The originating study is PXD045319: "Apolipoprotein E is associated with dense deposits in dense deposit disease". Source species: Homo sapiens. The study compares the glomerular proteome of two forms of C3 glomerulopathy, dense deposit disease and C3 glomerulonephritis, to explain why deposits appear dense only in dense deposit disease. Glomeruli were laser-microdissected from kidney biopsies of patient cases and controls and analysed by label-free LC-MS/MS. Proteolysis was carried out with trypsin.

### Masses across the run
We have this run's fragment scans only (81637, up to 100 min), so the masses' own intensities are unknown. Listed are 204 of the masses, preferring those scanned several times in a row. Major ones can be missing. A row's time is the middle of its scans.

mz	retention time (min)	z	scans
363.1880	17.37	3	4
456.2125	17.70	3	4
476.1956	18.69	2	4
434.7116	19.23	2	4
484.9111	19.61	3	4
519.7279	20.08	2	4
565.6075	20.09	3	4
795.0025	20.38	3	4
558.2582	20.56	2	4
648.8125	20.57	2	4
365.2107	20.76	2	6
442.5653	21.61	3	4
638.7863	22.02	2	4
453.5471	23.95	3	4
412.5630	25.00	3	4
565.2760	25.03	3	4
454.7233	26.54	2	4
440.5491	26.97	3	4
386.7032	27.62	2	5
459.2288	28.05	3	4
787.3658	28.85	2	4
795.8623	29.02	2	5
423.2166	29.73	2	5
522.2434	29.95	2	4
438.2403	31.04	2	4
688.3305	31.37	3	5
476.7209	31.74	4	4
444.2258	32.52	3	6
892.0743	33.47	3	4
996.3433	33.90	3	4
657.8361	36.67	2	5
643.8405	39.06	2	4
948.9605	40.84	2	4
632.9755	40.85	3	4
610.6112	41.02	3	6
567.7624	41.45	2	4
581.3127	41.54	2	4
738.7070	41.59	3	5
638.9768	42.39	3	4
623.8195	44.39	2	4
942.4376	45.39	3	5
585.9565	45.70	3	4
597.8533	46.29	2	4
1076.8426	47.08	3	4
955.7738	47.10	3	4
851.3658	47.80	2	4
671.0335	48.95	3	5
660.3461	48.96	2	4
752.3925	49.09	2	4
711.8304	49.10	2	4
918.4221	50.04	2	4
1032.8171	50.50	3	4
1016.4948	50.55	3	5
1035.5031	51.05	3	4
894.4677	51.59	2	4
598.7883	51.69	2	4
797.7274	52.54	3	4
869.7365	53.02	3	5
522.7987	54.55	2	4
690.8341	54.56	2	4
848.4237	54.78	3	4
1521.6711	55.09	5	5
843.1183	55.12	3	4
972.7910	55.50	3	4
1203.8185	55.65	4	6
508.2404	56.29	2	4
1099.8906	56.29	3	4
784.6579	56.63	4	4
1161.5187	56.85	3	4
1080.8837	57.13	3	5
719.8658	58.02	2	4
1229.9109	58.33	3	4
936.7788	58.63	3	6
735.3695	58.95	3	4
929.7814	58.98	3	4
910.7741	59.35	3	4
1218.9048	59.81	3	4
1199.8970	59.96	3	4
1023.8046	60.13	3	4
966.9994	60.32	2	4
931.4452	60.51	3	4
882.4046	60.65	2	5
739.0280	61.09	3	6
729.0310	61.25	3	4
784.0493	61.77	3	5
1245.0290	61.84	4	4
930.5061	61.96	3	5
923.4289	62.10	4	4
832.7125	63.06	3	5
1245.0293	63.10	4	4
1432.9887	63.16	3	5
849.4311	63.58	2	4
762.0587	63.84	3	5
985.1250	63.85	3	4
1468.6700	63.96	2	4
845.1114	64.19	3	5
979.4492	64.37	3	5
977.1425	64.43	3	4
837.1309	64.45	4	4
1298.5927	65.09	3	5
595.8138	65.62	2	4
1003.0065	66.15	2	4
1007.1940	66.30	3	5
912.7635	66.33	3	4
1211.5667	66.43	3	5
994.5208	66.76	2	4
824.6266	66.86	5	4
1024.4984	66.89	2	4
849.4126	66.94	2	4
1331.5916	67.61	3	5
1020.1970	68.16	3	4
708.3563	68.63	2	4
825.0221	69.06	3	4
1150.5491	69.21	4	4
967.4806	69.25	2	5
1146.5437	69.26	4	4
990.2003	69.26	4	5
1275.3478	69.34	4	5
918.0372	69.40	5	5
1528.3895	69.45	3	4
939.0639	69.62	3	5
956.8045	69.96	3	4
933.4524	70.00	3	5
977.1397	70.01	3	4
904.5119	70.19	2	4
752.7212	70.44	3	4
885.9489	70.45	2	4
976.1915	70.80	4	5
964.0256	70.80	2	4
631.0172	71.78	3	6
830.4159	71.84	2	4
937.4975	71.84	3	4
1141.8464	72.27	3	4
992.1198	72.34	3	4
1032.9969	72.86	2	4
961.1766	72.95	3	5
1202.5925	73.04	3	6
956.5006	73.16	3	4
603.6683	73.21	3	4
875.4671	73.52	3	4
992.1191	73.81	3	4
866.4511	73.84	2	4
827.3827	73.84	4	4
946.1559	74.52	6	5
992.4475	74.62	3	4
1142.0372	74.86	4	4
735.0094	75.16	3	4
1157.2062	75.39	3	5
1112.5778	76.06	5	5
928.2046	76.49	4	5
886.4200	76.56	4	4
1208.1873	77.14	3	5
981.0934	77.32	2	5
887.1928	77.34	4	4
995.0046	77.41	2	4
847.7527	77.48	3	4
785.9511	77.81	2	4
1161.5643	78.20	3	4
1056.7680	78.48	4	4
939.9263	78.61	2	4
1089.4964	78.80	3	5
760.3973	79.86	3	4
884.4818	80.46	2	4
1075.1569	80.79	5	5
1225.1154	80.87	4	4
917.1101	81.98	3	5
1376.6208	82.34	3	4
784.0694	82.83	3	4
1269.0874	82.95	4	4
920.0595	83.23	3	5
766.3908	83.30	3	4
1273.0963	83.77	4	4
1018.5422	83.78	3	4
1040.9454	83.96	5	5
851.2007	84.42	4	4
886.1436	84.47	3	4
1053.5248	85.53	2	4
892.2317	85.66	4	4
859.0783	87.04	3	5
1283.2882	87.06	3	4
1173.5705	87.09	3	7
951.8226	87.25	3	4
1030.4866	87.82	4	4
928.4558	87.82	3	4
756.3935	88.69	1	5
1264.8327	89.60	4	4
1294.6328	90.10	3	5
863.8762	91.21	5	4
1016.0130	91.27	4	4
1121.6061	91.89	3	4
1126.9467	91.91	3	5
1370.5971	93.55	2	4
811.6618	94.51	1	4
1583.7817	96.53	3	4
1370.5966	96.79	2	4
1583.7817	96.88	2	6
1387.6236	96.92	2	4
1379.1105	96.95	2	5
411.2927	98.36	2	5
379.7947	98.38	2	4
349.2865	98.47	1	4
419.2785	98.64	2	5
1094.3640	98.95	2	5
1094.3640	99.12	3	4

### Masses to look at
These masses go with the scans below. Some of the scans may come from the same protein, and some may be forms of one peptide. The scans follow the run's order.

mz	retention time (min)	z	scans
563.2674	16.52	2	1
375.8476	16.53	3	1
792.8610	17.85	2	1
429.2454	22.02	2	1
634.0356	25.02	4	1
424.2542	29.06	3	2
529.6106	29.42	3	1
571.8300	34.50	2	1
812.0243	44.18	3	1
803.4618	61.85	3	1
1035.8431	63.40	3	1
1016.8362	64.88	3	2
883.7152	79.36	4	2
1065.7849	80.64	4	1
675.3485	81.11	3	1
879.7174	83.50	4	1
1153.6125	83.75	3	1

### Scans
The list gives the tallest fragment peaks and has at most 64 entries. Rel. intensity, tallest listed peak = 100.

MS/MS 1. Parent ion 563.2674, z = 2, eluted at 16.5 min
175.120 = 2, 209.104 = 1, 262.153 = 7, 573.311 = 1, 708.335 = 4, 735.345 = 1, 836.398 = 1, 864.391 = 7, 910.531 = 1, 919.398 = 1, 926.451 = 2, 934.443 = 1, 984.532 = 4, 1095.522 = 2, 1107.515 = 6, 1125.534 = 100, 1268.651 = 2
Possible identities: {"SSSRGPYESR": 0.90}
Source protein: Hornerin (HRNR, Q86YZ3), a common contaminant
Assignments:
ion	m/z
y1	175.120
y2	262.153
y6	708.335
b7	735.345
b8	864.391
y8-NH3	934.443
a8	836.398
prec	1125.534

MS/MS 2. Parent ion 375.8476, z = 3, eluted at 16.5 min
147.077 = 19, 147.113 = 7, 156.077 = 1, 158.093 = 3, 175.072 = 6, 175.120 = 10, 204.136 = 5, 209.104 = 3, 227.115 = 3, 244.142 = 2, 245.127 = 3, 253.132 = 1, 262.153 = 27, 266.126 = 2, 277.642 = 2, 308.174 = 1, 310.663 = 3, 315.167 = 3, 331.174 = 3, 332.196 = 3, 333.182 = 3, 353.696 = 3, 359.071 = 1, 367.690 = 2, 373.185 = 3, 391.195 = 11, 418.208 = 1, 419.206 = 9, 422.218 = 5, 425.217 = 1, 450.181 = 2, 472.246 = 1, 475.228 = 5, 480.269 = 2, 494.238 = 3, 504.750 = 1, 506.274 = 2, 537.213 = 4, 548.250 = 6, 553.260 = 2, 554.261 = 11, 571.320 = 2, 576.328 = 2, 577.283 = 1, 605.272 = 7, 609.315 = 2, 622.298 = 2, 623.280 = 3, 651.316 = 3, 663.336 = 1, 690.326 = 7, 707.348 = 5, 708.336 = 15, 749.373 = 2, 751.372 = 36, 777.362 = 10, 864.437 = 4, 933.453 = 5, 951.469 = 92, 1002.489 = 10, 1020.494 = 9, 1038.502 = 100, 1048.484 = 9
Same neutral mass as scan 1, in a different charge state and at about the same time. The peaks in common include scan 1's y1, y2 and y6.
Possible identities: {"SSSRGPYESR": 0.99}
Source protein: Hornerin (HRNR, Q86YZ3), a common contaminant
Assignments:
ion	m/z
y1	175.120
y2	262.153
y3	391.195
y4	554.261
y5	651.316
y6	708.336
y7	864.437
y8	951.469
y9	1038.502
b2	175.072
b4	418.208
b5	475.228
y1-NH3	158.093
y2-H2O	244.142
y2-NH3	245.127
y3-H2O	373.185
y6-H2O	690.326
y8-H2O	933.453
y9-H2O	1020.494
b6-H2O++	277.642
a2	147.077
int(SSR)	331.174
Another precursor seems to contribute: AHVEGPSC[+57.0215]DR, charge 3, m/z 376.50; its peaks: b2 209.104, b3 308.174, y3 450.181, b5 494.238, y4 537.213

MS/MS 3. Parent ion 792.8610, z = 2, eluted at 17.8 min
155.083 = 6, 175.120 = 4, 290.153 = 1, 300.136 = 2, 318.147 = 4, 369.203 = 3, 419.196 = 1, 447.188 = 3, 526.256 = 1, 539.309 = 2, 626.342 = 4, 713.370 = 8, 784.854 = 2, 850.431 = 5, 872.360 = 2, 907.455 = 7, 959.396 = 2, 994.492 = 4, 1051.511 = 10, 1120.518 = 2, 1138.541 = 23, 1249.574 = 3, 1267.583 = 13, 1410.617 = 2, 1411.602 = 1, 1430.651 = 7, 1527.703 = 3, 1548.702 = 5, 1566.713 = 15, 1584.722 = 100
Possible identities: {"GPYESGSGHSSGLGHR": 0.99}
Source protein: Hornerin (HRNR, Q86YZ3), a common contaminant
Assignments:
ion	m/z
y1	175.120
y3	369.203
y5	539.309
y6	626.342
y7	713.370
y8	850.431
y9	907.455
y10	994.492
y11	1051.511
y11++	526.256
y12	1138.541
y13	1267.583
y14	1430.651
y15	1527.703
b2	155.083
b3	318.147
b4	447.188
b9	872.360
b10	959.396
b15	1410.617
y13-H2O	1249.574
b3-H2O	300.136
a3	290.153
a4	419.196
prec	1584.722

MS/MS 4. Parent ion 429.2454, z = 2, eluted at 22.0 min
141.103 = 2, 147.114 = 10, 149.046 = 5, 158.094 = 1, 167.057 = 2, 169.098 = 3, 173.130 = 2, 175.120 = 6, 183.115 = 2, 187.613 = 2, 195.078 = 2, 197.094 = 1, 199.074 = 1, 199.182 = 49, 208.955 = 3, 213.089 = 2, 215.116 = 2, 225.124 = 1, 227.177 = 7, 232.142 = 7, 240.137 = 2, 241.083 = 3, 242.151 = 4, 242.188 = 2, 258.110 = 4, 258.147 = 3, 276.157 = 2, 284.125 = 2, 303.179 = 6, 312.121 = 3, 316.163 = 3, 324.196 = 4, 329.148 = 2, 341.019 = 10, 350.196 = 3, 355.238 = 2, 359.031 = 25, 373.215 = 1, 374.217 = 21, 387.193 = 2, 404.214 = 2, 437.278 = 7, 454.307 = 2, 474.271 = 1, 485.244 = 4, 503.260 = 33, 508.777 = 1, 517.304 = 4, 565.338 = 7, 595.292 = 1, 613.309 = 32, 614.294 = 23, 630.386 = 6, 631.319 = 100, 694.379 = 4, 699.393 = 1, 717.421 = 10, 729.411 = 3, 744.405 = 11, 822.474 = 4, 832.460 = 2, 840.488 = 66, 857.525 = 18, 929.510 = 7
Possible identities: {"LIQEAAGR": 0.99}
Source protein: Retinal dehydrogenase 2 (ALDH1A2, O94788)
Assignments:
ion	m/z
y1	175.120
y2	232.142
y3	303.179
y4	374.217
y4++	187.613
y5	503.260
y6	631.319
y6++	316.163
y7	744.405
b2	227.177
b3	355.238
y1-NH3	158.094
y2-NH3	215.116
y5-H2O	485.244
y6-H2O	613.309
y6-NH3	614.294
a2	199.182
int(IQ)	242.151
int(QE)	258.110
int(QEA)	329.148

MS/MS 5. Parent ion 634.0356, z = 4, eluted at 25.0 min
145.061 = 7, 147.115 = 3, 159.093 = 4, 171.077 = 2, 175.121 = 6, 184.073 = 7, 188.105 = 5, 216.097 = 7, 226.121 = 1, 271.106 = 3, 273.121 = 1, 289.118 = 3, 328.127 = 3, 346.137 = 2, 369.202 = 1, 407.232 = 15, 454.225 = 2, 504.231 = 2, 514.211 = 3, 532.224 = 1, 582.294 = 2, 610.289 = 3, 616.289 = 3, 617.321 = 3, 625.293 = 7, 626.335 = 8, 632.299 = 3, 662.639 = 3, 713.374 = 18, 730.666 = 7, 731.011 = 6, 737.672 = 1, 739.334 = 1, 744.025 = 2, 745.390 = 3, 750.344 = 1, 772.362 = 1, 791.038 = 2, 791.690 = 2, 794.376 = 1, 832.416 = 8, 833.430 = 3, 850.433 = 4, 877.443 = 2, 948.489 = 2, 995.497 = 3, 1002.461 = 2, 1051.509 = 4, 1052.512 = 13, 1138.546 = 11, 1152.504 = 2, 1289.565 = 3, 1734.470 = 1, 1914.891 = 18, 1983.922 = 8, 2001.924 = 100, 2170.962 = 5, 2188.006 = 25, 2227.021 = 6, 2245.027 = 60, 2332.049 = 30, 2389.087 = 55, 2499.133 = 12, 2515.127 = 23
Relative to scan 3, this peptide measures about 948.41 Da heavier. Shared peaks include scan 3's y1, y3, y6, y7, y8, y11 and y12.
Possible identities: {"[+57.0215]-SGSGWSSSRGPYESGSGHSSGLGHR": 0.90}
Source protein: Hornerin (HRNR, Q86YZ3), a common contaminant
Assignments:
ion	m/z
y1	175.121
y3	369.202
y6	626.335
y7	713.374
y8	850.433
y9++	454.225
y11	1051.509
y12	1138.546
y19	1914.891
y20	2001.924
y21	2188.006
y22	2245.027
y23	2332.049
y24	2389.087
b1	145.061
b3	289.118
b4	346.137
b5	532.224
y8-H2O	832.416
y13-H2O++	625.293
y20-H2O	1983.922
y21-NH3	2170.962
y22-H2O	2227.021
b2-H2O	184.073
b3-H2O	271.106
b4-H2O	328.127
b5-H2O	514.211
imm(W)	159.093

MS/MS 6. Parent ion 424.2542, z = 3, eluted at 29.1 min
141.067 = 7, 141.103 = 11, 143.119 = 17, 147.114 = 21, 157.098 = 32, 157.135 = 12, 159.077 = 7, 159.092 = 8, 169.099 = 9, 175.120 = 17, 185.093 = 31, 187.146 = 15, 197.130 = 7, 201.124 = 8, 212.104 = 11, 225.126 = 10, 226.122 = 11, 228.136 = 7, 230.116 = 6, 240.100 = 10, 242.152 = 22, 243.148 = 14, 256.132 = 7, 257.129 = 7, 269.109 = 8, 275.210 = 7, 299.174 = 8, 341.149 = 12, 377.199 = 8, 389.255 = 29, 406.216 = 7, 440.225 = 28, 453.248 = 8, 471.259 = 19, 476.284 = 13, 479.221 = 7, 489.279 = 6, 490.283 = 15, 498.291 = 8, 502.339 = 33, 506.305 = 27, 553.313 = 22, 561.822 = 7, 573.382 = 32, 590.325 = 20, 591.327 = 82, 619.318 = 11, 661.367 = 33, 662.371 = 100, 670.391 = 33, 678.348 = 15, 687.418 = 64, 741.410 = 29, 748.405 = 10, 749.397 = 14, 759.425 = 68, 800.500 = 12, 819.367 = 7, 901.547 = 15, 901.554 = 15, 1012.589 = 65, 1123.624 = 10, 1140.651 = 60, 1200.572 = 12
Possible identities: {"LQQTLNALNKK": 0.99}
Source protein: Ras GTPase-activating-like protein IQGAP2 (IQGAP2, Q13576)
Assignments:
ion	m/z
y1	147.114
y2	275.210
y3	389.255
y4	502.339
y5	573.382
y6	687.418
y7	800.500
y8	901.547
b2	242.152
b4	471.259
y6-NH3	670.391
y9-NH3	1012.589
y9-H2O++	506.305
y10-NH3	1140.651
b2-NH3	225.126
b4-H2O	453.248
int(LNA)	299.174

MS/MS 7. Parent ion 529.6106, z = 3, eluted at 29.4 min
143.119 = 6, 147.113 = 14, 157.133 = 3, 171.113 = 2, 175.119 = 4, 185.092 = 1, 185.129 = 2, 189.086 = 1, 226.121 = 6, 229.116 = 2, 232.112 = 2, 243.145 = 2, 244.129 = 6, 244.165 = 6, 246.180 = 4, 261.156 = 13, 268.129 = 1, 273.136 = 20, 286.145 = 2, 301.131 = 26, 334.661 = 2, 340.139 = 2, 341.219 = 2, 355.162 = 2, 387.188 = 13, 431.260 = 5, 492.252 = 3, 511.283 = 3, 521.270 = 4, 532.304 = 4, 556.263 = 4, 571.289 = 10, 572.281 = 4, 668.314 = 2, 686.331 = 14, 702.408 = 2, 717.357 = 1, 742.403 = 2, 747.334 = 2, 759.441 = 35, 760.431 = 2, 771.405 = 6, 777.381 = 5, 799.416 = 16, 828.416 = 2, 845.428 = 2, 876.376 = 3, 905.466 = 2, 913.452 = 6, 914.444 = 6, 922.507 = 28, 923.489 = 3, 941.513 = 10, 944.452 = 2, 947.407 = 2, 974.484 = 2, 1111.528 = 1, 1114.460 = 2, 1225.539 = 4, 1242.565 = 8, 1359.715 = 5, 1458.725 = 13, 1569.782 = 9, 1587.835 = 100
Possible identities: {"KSFLHEQEENVVK": 0.90}
Source protein: Ras GTPase-activating-like protein IQGAP2 (IQGAP2, Q13576)
Assignments:
ion	m/z
y1	147.113
y2	246.180
y7	845.428
y8	974.484
y9	1111.528
y9++	556.263
y12	1458.725
b6	742.403
b10	1242.565
y7-NH3	828.416
b10-NH3	1225.539

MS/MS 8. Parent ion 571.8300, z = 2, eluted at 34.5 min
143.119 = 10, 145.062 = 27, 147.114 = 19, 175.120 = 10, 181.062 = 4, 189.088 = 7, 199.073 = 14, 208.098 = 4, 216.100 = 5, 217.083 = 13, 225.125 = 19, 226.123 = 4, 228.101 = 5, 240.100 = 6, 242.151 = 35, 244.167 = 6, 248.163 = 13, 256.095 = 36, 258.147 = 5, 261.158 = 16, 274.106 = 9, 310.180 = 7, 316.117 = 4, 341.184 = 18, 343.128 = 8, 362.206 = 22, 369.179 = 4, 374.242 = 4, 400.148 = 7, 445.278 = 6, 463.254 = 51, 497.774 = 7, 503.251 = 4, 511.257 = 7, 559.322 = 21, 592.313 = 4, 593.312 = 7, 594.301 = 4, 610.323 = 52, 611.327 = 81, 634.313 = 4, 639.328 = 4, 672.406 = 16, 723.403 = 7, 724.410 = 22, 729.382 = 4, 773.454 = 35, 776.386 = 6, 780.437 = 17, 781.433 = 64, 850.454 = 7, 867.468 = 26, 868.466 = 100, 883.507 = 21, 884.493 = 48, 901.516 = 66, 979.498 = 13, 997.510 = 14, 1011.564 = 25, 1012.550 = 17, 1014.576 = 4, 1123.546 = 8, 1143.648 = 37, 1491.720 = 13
Relative to scan 6, this peptide measures about 128.10 Da lighter. Recurring here: that scan's b2 and y1. Shifted by that mass: that scan's y3 to 261.158 (y2 here), y4 to 374.242 (y3 here), y5 to 445.278 (y4 here), y6 to 559.322 (y5 here), y7 to 672.406 (y6 here).
Possible identities: {"LQQTLNALNK": 0.99}
Source protein: Ras GTPase-activating-like protein IQGAP2 (IQGAP2, Q13576)
Assignments:
ion	m/z
y1	147.114
y2	261.158
y3	374.242
y4	445.278
y5	559.322
y6	672.406
y7	773.454
y8	901.516
b2	242.151
y8-H2O	883.507
y8-NH3	884.493
y9-H2O	1011.564
y9-NH3	1012.550
b2-NH3	225.125
Another precursor seems to contribute: GSESGIFTNTK, charge 2, m/z 570.78; its peaks: b2 145.062, y2 248.163, b3 274.106, y3 362.206, y4 463.254, y5 610.323, y6 723.403

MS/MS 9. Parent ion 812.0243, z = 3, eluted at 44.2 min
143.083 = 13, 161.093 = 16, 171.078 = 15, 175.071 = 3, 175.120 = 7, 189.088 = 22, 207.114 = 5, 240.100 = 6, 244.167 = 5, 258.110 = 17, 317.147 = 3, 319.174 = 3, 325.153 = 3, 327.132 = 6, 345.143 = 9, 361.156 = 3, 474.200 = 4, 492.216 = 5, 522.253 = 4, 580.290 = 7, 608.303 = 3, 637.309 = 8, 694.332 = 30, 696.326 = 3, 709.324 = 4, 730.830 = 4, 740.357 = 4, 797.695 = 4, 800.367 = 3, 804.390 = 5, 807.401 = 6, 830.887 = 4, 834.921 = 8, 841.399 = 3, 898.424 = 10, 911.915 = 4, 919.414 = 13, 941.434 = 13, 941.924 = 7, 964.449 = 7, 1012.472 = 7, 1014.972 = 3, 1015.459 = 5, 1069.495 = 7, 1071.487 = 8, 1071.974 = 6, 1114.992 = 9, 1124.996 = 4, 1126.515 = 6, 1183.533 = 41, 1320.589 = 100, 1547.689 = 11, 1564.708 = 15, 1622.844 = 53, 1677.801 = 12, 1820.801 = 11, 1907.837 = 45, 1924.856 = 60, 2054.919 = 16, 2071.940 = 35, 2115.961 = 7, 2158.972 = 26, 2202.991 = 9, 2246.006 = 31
Possible identities: {"STSSFSC[+57.0215]LSR[+0.9840]HGGGGGGFGGGGFGSR": 0.90}
Source protein: Keratin, type II cytoskeletal 2 epidermal (KRT2, P35908) (or a close relative), a common contaminant
Assignments:
ion	m/z
y1	175.120
y3	319.174
y6	580.290
y7	637.309
y8	694.332
y9	841.399
y10	898.424
y12	1012.472
y13	1069.495
y14	1126.515
y15	1183.533
y16	1320.589
y18	1564.708
y19	1677.801
y20++	919.414
y21	1924.856
y22	2071.940
y23	2158.972
y24	2246.006
b2	189.088
y17-NH3++	730.830
y18-NH3	1547.689
y19-NH3++	830.887
y20-NH3	1820.801
y21-NH3	1907.837
y22-NH3	2054.919
y23-NH3++	1071.487
y24-NH3++	1114.992
b2-H2O	171.078
b3-H2O	258.110
b4-H2O	345.143
b5-H2O	492.216
a2	161.093
int(SS)	175.071
int(SC[+57.0215]L)	361.156

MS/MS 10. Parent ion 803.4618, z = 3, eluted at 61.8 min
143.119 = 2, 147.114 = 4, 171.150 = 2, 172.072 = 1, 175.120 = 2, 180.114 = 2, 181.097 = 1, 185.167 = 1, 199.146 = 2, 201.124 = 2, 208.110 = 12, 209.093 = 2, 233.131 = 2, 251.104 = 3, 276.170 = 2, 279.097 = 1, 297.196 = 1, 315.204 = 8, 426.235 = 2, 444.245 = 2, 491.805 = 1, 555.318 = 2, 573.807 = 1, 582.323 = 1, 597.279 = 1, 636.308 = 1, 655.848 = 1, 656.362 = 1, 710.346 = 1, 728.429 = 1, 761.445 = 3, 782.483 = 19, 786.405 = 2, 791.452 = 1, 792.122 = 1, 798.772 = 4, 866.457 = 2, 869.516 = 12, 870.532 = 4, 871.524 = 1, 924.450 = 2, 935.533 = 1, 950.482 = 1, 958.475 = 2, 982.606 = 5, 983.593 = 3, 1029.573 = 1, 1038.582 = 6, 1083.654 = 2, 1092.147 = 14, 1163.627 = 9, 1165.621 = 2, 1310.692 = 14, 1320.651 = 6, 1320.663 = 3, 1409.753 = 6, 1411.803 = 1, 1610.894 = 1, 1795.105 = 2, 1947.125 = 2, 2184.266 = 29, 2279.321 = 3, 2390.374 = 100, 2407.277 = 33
Possible identities: {"QPPYQLRPSLFVLSPIKEPAK": 0.90}
Source protein: Isoform 2 of Synaptopodin (SYNPO, Q8N3V7-2) (or a close relative)
Assignments:
ion	m/z
y1	147.114
y3	315.204
y4	444.245
y7	782.483
y8	869.516
y9	982.606
y9++	491.805
y16	1795.105
y19++	1092.147
y19+++	728.429
y2-NH3	201.124
y3-H2O	297.196
y4-H2O	426.235
y5-NH3	555.318
b2-H2O	208.110
b2-NH3	209.093
b5-NH3	597.279
b6-NH3	710.346
b7-NH3	866.457
b10-NH3	1163.627
b10-NH3++	582.323
b11-NH3	1310.692
b11-NH3++	655.848
b12-NH3	1409.753
b13-H2O++	761.445
b17-H2O	1947.125
b18-H2O++	1038.582

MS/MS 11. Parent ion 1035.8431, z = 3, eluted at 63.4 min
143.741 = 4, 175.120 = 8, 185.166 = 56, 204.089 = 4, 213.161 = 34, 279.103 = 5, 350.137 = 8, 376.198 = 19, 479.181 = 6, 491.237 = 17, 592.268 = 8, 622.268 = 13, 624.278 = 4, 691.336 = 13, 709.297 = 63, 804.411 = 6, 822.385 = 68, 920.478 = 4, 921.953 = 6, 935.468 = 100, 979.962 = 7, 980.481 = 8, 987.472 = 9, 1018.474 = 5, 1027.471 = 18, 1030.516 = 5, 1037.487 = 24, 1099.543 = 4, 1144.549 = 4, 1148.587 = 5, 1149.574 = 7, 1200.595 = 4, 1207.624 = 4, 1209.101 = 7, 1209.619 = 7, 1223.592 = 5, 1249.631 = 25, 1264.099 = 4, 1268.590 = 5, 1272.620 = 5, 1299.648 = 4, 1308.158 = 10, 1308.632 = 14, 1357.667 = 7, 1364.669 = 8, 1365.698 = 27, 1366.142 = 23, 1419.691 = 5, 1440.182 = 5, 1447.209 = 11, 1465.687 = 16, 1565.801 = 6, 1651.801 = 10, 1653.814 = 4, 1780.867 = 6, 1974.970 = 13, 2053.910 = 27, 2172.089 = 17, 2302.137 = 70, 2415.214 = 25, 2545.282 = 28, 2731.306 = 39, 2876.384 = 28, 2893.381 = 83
Possible identities: {"VLYDAEISQIH[+57.0215]QSVTDTNVILSMDNSR": 0.70}
Source protein: Keratin, type II cytoskeletal 2 epidermal (KRT2, P35908) (or a close relative), a common contaminant, if the peptide is right
Assignments:
ion	m/z
y1	175.120
y3	376.198
y5	622.268
y6	709.297
y7	822.385
y8	935.468
y10	1148.587
y11	1249.631
y12	1364.669
y13	1465.687
y15	1651.801
y17++	987.472
y20	2302.137
y21	2415.214
y22++	1272.620
y25	2893.381
y25++	1447.209
b2	213.161
b6	691.336
b7	804.411
b23++	1308.158
b24++	1365.698
y19-NH3++	1099.543
y22-NH3++	1264.099
y25-NH3	2876.384
b23-NH3++	1299.648
a2	185.166
int(YDA)	350.137
int(YDAE)	479.181

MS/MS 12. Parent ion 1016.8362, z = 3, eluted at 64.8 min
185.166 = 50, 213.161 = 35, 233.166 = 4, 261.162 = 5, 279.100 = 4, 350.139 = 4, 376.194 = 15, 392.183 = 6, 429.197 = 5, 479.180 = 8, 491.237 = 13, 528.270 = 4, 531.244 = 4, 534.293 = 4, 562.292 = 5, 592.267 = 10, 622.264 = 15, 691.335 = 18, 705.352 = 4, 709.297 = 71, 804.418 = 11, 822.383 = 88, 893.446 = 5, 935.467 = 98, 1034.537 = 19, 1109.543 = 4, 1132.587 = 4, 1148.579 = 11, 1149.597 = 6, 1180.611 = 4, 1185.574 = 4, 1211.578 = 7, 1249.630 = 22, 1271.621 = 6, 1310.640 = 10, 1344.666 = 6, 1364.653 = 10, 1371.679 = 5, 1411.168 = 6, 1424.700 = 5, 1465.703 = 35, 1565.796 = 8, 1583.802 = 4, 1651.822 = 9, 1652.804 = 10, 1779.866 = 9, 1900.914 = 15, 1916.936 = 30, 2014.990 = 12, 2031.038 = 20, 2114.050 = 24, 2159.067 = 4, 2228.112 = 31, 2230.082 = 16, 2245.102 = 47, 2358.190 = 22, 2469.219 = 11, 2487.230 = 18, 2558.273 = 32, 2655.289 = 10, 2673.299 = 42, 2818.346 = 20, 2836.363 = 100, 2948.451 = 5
Possible identities: {"VLYDAEISQIHQSVTDTNVILSMDNSR": 0.99}
Source protein: Keratin, type II cytoskeletal 2 epidermal (KRT2, P35908) (or a close relative), a common contaminant
Assignments:
ion	m/z
y3	376.194
y5	622.264
y6	709.297
y7	822.383
y8	935.467
y9	1034.537
y10	1148.579
y11	1249.630
y12	1364.653
y13	1465.703
y16	1779.866
y17	1916.936
y20	2245.102
y21	2358.190
y22	2487.230
y25	2836.363
b2	213.161
b5	562.292
b6	691.335
b7	804.418
b10	1132.587
b14	1583.802
b18	2014.990
b19	2114.050
b23	2558.273
y22-H2O	2469.219
y25-H2O	2818.346
b14-H2O	1565.796
a2	185.166
a5	534.293
int(YD)	279.100
int(YDA)	350.139
int(LYD)	392.183
int(YDAE)	479.180

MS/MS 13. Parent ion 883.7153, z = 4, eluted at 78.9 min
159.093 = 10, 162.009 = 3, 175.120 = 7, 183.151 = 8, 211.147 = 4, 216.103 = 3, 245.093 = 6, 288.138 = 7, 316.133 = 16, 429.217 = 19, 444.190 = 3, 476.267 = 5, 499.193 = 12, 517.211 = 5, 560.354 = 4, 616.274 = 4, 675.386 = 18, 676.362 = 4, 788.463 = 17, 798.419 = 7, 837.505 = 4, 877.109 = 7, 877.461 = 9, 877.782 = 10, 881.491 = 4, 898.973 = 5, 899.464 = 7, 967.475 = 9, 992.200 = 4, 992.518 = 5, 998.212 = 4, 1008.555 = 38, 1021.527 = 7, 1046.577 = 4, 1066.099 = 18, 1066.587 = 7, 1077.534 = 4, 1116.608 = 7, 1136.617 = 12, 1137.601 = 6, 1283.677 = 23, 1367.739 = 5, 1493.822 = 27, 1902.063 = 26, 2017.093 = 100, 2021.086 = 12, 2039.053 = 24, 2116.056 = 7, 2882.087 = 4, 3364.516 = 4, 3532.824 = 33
Possible identities: {"WELLQQMNVGTRP[+15.9949]INLEPIFQGYIDSLK[+57.0215]R": 0.30, "WELLQQM[+15.9949]NVGTRPINLEPIFQGYIDSLK[+57.0215]R": 0.10}
Same sequence; the site is what is uncertain.
Source protein: Keratin, type II cytoskeletal 2 epidermal (KRT2, P35908) (or a close relative), a common contaminant, if the peptide is right
Assignments for the leading candidate:
ion	m/z
y1	175.120
y4	560.354
y5	675.386
y6	788.463
y7++	476.267
y8	1008.555
y9	1136.617
y10	1283.677
y12	1493.822
y18++	1116.608
y23++	1367.739
b2	316.133
b3	429.217
b6	798.419
b15++	898.973
b17	2039.053
a2	288.138
int(PI-CO)	183.151
int(PI)	211.147
imm(W)	159.093

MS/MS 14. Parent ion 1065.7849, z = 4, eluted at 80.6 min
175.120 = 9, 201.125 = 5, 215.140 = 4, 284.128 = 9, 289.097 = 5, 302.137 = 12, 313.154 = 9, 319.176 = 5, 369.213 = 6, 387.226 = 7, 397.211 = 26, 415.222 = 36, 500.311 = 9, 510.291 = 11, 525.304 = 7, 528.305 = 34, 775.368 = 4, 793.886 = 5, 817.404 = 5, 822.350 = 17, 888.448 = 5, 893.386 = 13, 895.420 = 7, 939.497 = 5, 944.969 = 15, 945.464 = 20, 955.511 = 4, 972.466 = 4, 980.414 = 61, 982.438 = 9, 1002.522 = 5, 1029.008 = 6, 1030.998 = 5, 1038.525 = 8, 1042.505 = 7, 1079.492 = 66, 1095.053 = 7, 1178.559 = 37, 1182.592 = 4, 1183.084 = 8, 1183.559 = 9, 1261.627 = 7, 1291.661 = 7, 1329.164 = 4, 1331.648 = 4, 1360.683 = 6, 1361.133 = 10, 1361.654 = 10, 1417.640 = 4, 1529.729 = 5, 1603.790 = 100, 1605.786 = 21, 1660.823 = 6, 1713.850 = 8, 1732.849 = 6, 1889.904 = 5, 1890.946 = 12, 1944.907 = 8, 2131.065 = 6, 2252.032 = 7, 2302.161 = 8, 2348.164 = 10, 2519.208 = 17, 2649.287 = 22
Possible identities: {"EATLIPSSRPPASDFMSSSLLIDIQPNTLVVSADQEMSGR": 0.90}
Source protein: Isoform 2 of Synaptopodin (SYNPO, Q8N3V7-2) (or a close relative)
Assignments:
ion	m/z
y1	175.120
y3	319.176
y7	822.350
y8	893.386
y9	980.414
y10	1079.492
y11	1178.559
y12	1291.661
y15	1603.790
b3	302.137
b4	415.222
b5	528.305
b9	955.511
y15-NH3++	793.886
y16-H2O	1713.850
b3-H2O	284.128
b4-H2O	397.211
b5-H2O	510.291
b19-NH3	1944.907
b19-H2O++	972.466
b20-H2O++	1029.008
a4	387.226
a5	500.311
int(SL)	201.125
int(TL)	215.140
int(PNT)	313.154
int(PNTLV)	525.304

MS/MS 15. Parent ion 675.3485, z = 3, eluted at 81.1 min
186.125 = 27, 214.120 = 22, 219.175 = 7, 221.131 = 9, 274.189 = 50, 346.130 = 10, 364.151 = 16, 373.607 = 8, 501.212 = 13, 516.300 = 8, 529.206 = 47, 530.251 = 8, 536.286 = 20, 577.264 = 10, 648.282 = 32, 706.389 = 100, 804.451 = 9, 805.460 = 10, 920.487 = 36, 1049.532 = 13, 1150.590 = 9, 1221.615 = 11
Possible identities: {"NVTFDIIATEDVGIFDVR": 0.99}
Source protein: Ras GTPase-activating-like protein IQGAP2 (IQGAP2, Q13576)
Assignments:
ion	m/z
y2	274.189
y4	536.286
y6	706.389
y7	805.460
y8	920.487
y9	1049.532
y11	1221.615
b2	214.120
b5	577.264
a2	186.125
int(TFD)	364.151

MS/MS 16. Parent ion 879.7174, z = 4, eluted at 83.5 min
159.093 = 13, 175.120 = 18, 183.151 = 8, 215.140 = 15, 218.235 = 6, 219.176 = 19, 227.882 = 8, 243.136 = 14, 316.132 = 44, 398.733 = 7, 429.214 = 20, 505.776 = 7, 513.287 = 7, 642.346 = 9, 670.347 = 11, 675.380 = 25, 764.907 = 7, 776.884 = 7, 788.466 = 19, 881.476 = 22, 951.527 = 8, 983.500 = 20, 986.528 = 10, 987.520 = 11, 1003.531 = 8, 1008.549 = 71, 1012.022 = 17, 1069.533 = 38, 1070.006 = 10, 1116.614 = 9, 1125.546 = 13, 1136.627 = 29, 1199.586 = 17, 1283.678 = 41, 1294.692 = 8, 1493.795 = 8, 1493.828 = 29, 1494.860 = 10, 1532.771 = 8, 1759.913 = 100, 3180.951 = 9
Possible identities: {"WELLQQMNVGTRPINLEPIFQGYIDSLK[+57.0215]R": 0.35, "WELLQQMNVGTRPINLEPIFQGYID[+57.0215]SLKR": 0.05}
Same sequence; the site is what is uncertain.
Source protein: Keratin, type II cytoskeletal 2 epidermal (KRT2, P35908) (or a close relative), a common contaminant, if the peptide is right
Assignments for the leading candidate:
ion	m/z
y1	175.120
y5	675.380
y6	788.466
y7	951.527
y8	1008.549
y9	1136.627
y10	1283.678
y10++	642.346
y12	1493.795
b2	316.132
b3	429.214
b5	670.347
b10	1199.586
b17++	1012.022
b9-NH3	1125.546
b17-NH3++	1003.531
int(EL-CO)	215.140
int(EL)	243.136
imm(W)	159.093

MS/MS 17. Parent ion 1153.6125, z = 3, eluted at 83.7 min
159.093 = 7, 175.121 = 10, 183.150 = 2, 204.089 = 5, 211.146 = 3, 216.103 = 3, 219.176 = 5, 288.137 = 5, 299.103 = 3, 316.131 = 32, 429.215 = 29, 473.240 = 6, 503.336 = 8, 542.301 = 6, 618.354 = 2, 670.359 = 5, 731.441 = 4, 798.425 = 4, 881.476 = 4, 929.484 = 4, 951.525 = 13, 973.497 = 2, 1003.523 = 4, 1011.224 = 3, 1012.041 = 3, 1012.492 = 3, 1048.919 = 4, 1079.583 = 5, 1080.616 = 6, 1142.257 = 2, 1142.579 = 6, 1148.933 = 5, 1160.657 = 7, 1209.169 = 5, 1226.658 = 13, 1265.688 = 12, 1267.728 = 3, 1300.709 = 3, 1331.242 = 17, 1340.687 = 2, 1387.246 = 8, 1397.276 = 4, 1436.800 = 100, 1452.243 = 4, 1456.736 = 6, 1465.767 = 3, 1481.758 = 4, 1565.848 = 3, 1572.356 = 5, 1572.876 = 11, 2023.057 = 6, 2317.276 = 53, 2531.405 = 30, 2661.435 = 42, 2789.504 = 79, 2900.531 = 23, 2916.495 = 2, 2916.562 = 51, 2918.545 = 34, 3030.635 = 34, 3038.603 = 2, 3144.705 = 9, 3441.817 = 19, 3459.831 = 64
Possible identities: {"WELLQQMNVGTRPINLEPIFQGYIDSLKR": 0.99}
Source protein: Keratin, type II cytoskeletal 2 epidermal (KRT2, P35908) (or a close relative), a common contaminant
Assignments:
ion	m/z
y1	175.121
y4	503.336
y5	618.354
y6	731.441
y8	951.525
y9	1079.583
y10	1226.658
y12	1436.800
y13	1565.848
y20	2317.276
y22++	1265.688
y23	2661.435
y23++	1331.242
y24	2789.504
y26	3030.635
y27++	1572.356
b2	316.131
b3	429.215
b4	542.301
b5	670.359
b6	798.425
b9	1142.579
b12	1456.736
b17	2023.057
b17++	1012.041
y25-NH3	2900.531
b17-NH3++	1003.523
a2	288.137
int(PI-CO)	183.150
int(PI)	211.146
imm(W)	159.093

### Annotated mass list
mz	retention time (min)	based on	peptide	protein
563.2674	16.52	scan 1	SSSRGPYESR	HRNR, a contaminant
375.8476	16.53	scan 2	SSSRGPYESR	HRNR, a contaminant
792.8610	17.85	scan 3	GPYESGSGHSSGLGHR	HRNR, a contaminant
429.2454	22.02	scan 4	LIQEAAGR	ALDH1A2
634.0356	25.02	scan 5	[+57.0215]-SGSGWSSSRGPYESGSGHSSGLGHR	HRNR, a contaminant
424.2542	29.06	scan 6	LQQTLNALNKK	IQGAP2
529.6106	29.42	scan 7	KSFLHEQEENVVK	IQGAP2
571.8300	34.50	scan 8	LQQTLNALNK	IQGAP2
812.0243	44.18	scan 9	STSSFSC[+57.0215]LSR[+0.9840]HGGGGGGFGGGGFGSR	KRT2 (or a close relative), a contaminant
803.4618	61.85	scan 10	QPPYQLRPSLFVLSPIKEPAK	SYNPO (or a close relative)
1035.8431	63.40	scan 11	VLYDAEISQIH[+57.0215]QSVTDTNVILSMDNSR (uncertain)	KRT2 (or a close relative), a contaminant, if the peptide is right
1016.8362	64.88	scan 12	VLYDAEISQIHQSVTDTNVILSMDNSR	KRT2 (or a close relative), a contaminant
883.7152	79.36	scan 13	WELLQQMNVGTRP[+15.9949]INLEPIFQGYIDSLK[+57.0215]R (only a guess)	KRT2 (or a close relative), a contaminant, if the peptide is right
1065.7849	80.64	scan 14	EATLIPSSRPPASDFMSSSLLIDIQPNTLVVSADQEMSGR	SYNPO (or a close relative)
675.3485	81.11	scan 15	NVTFDIIATEDVGIFDVR	IQGAP2
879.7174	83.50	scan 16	WELLQQMNVGTRPINLEPIFQGYIDSLK[+57.0215]R (only a guess)	KRT2 (or a close relative), a contaminant, if the peptide is right
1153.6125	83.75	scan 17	WELLQQMNVGTRPINLEPIFQGYIDSLKR	KRT2 (or a close relative), a contaminant

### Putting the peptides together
- Scans 1, 2, 3 and 5: 3 peptides of Hornerin (HRNR, Q86YZ3), a common contaminant. These scans cover residues 1029-1053 and 1268-1277 of its 2850 residues.
- Scans 6, 7, 8 and 15: 4 peptides of Ras GTPase-activating-like protein IQGAP2 (IQGAP2, Q13576). These scans cover residues 684-696, 1421-1431 and 1505-1522 of its 1575 residues.
- Scans 9, 12 and 17: 3 peptides of Keratin, type II cytoskeletal 2 epidermal (KRT2, P35908), a common contaminant. These scans cover residues 36-61, 210-238 and 315-341 of its 639 residues. Scans 11, 13 and 16 may belong here too.
- Scans 10 and 14: 2 peptides of Isoform 2 of Synaptopodin (SYNPO, Q8N3V7-2). These scans cover residues 173-212 and 562-582 of its 903 residues. Each could also come from a close relative.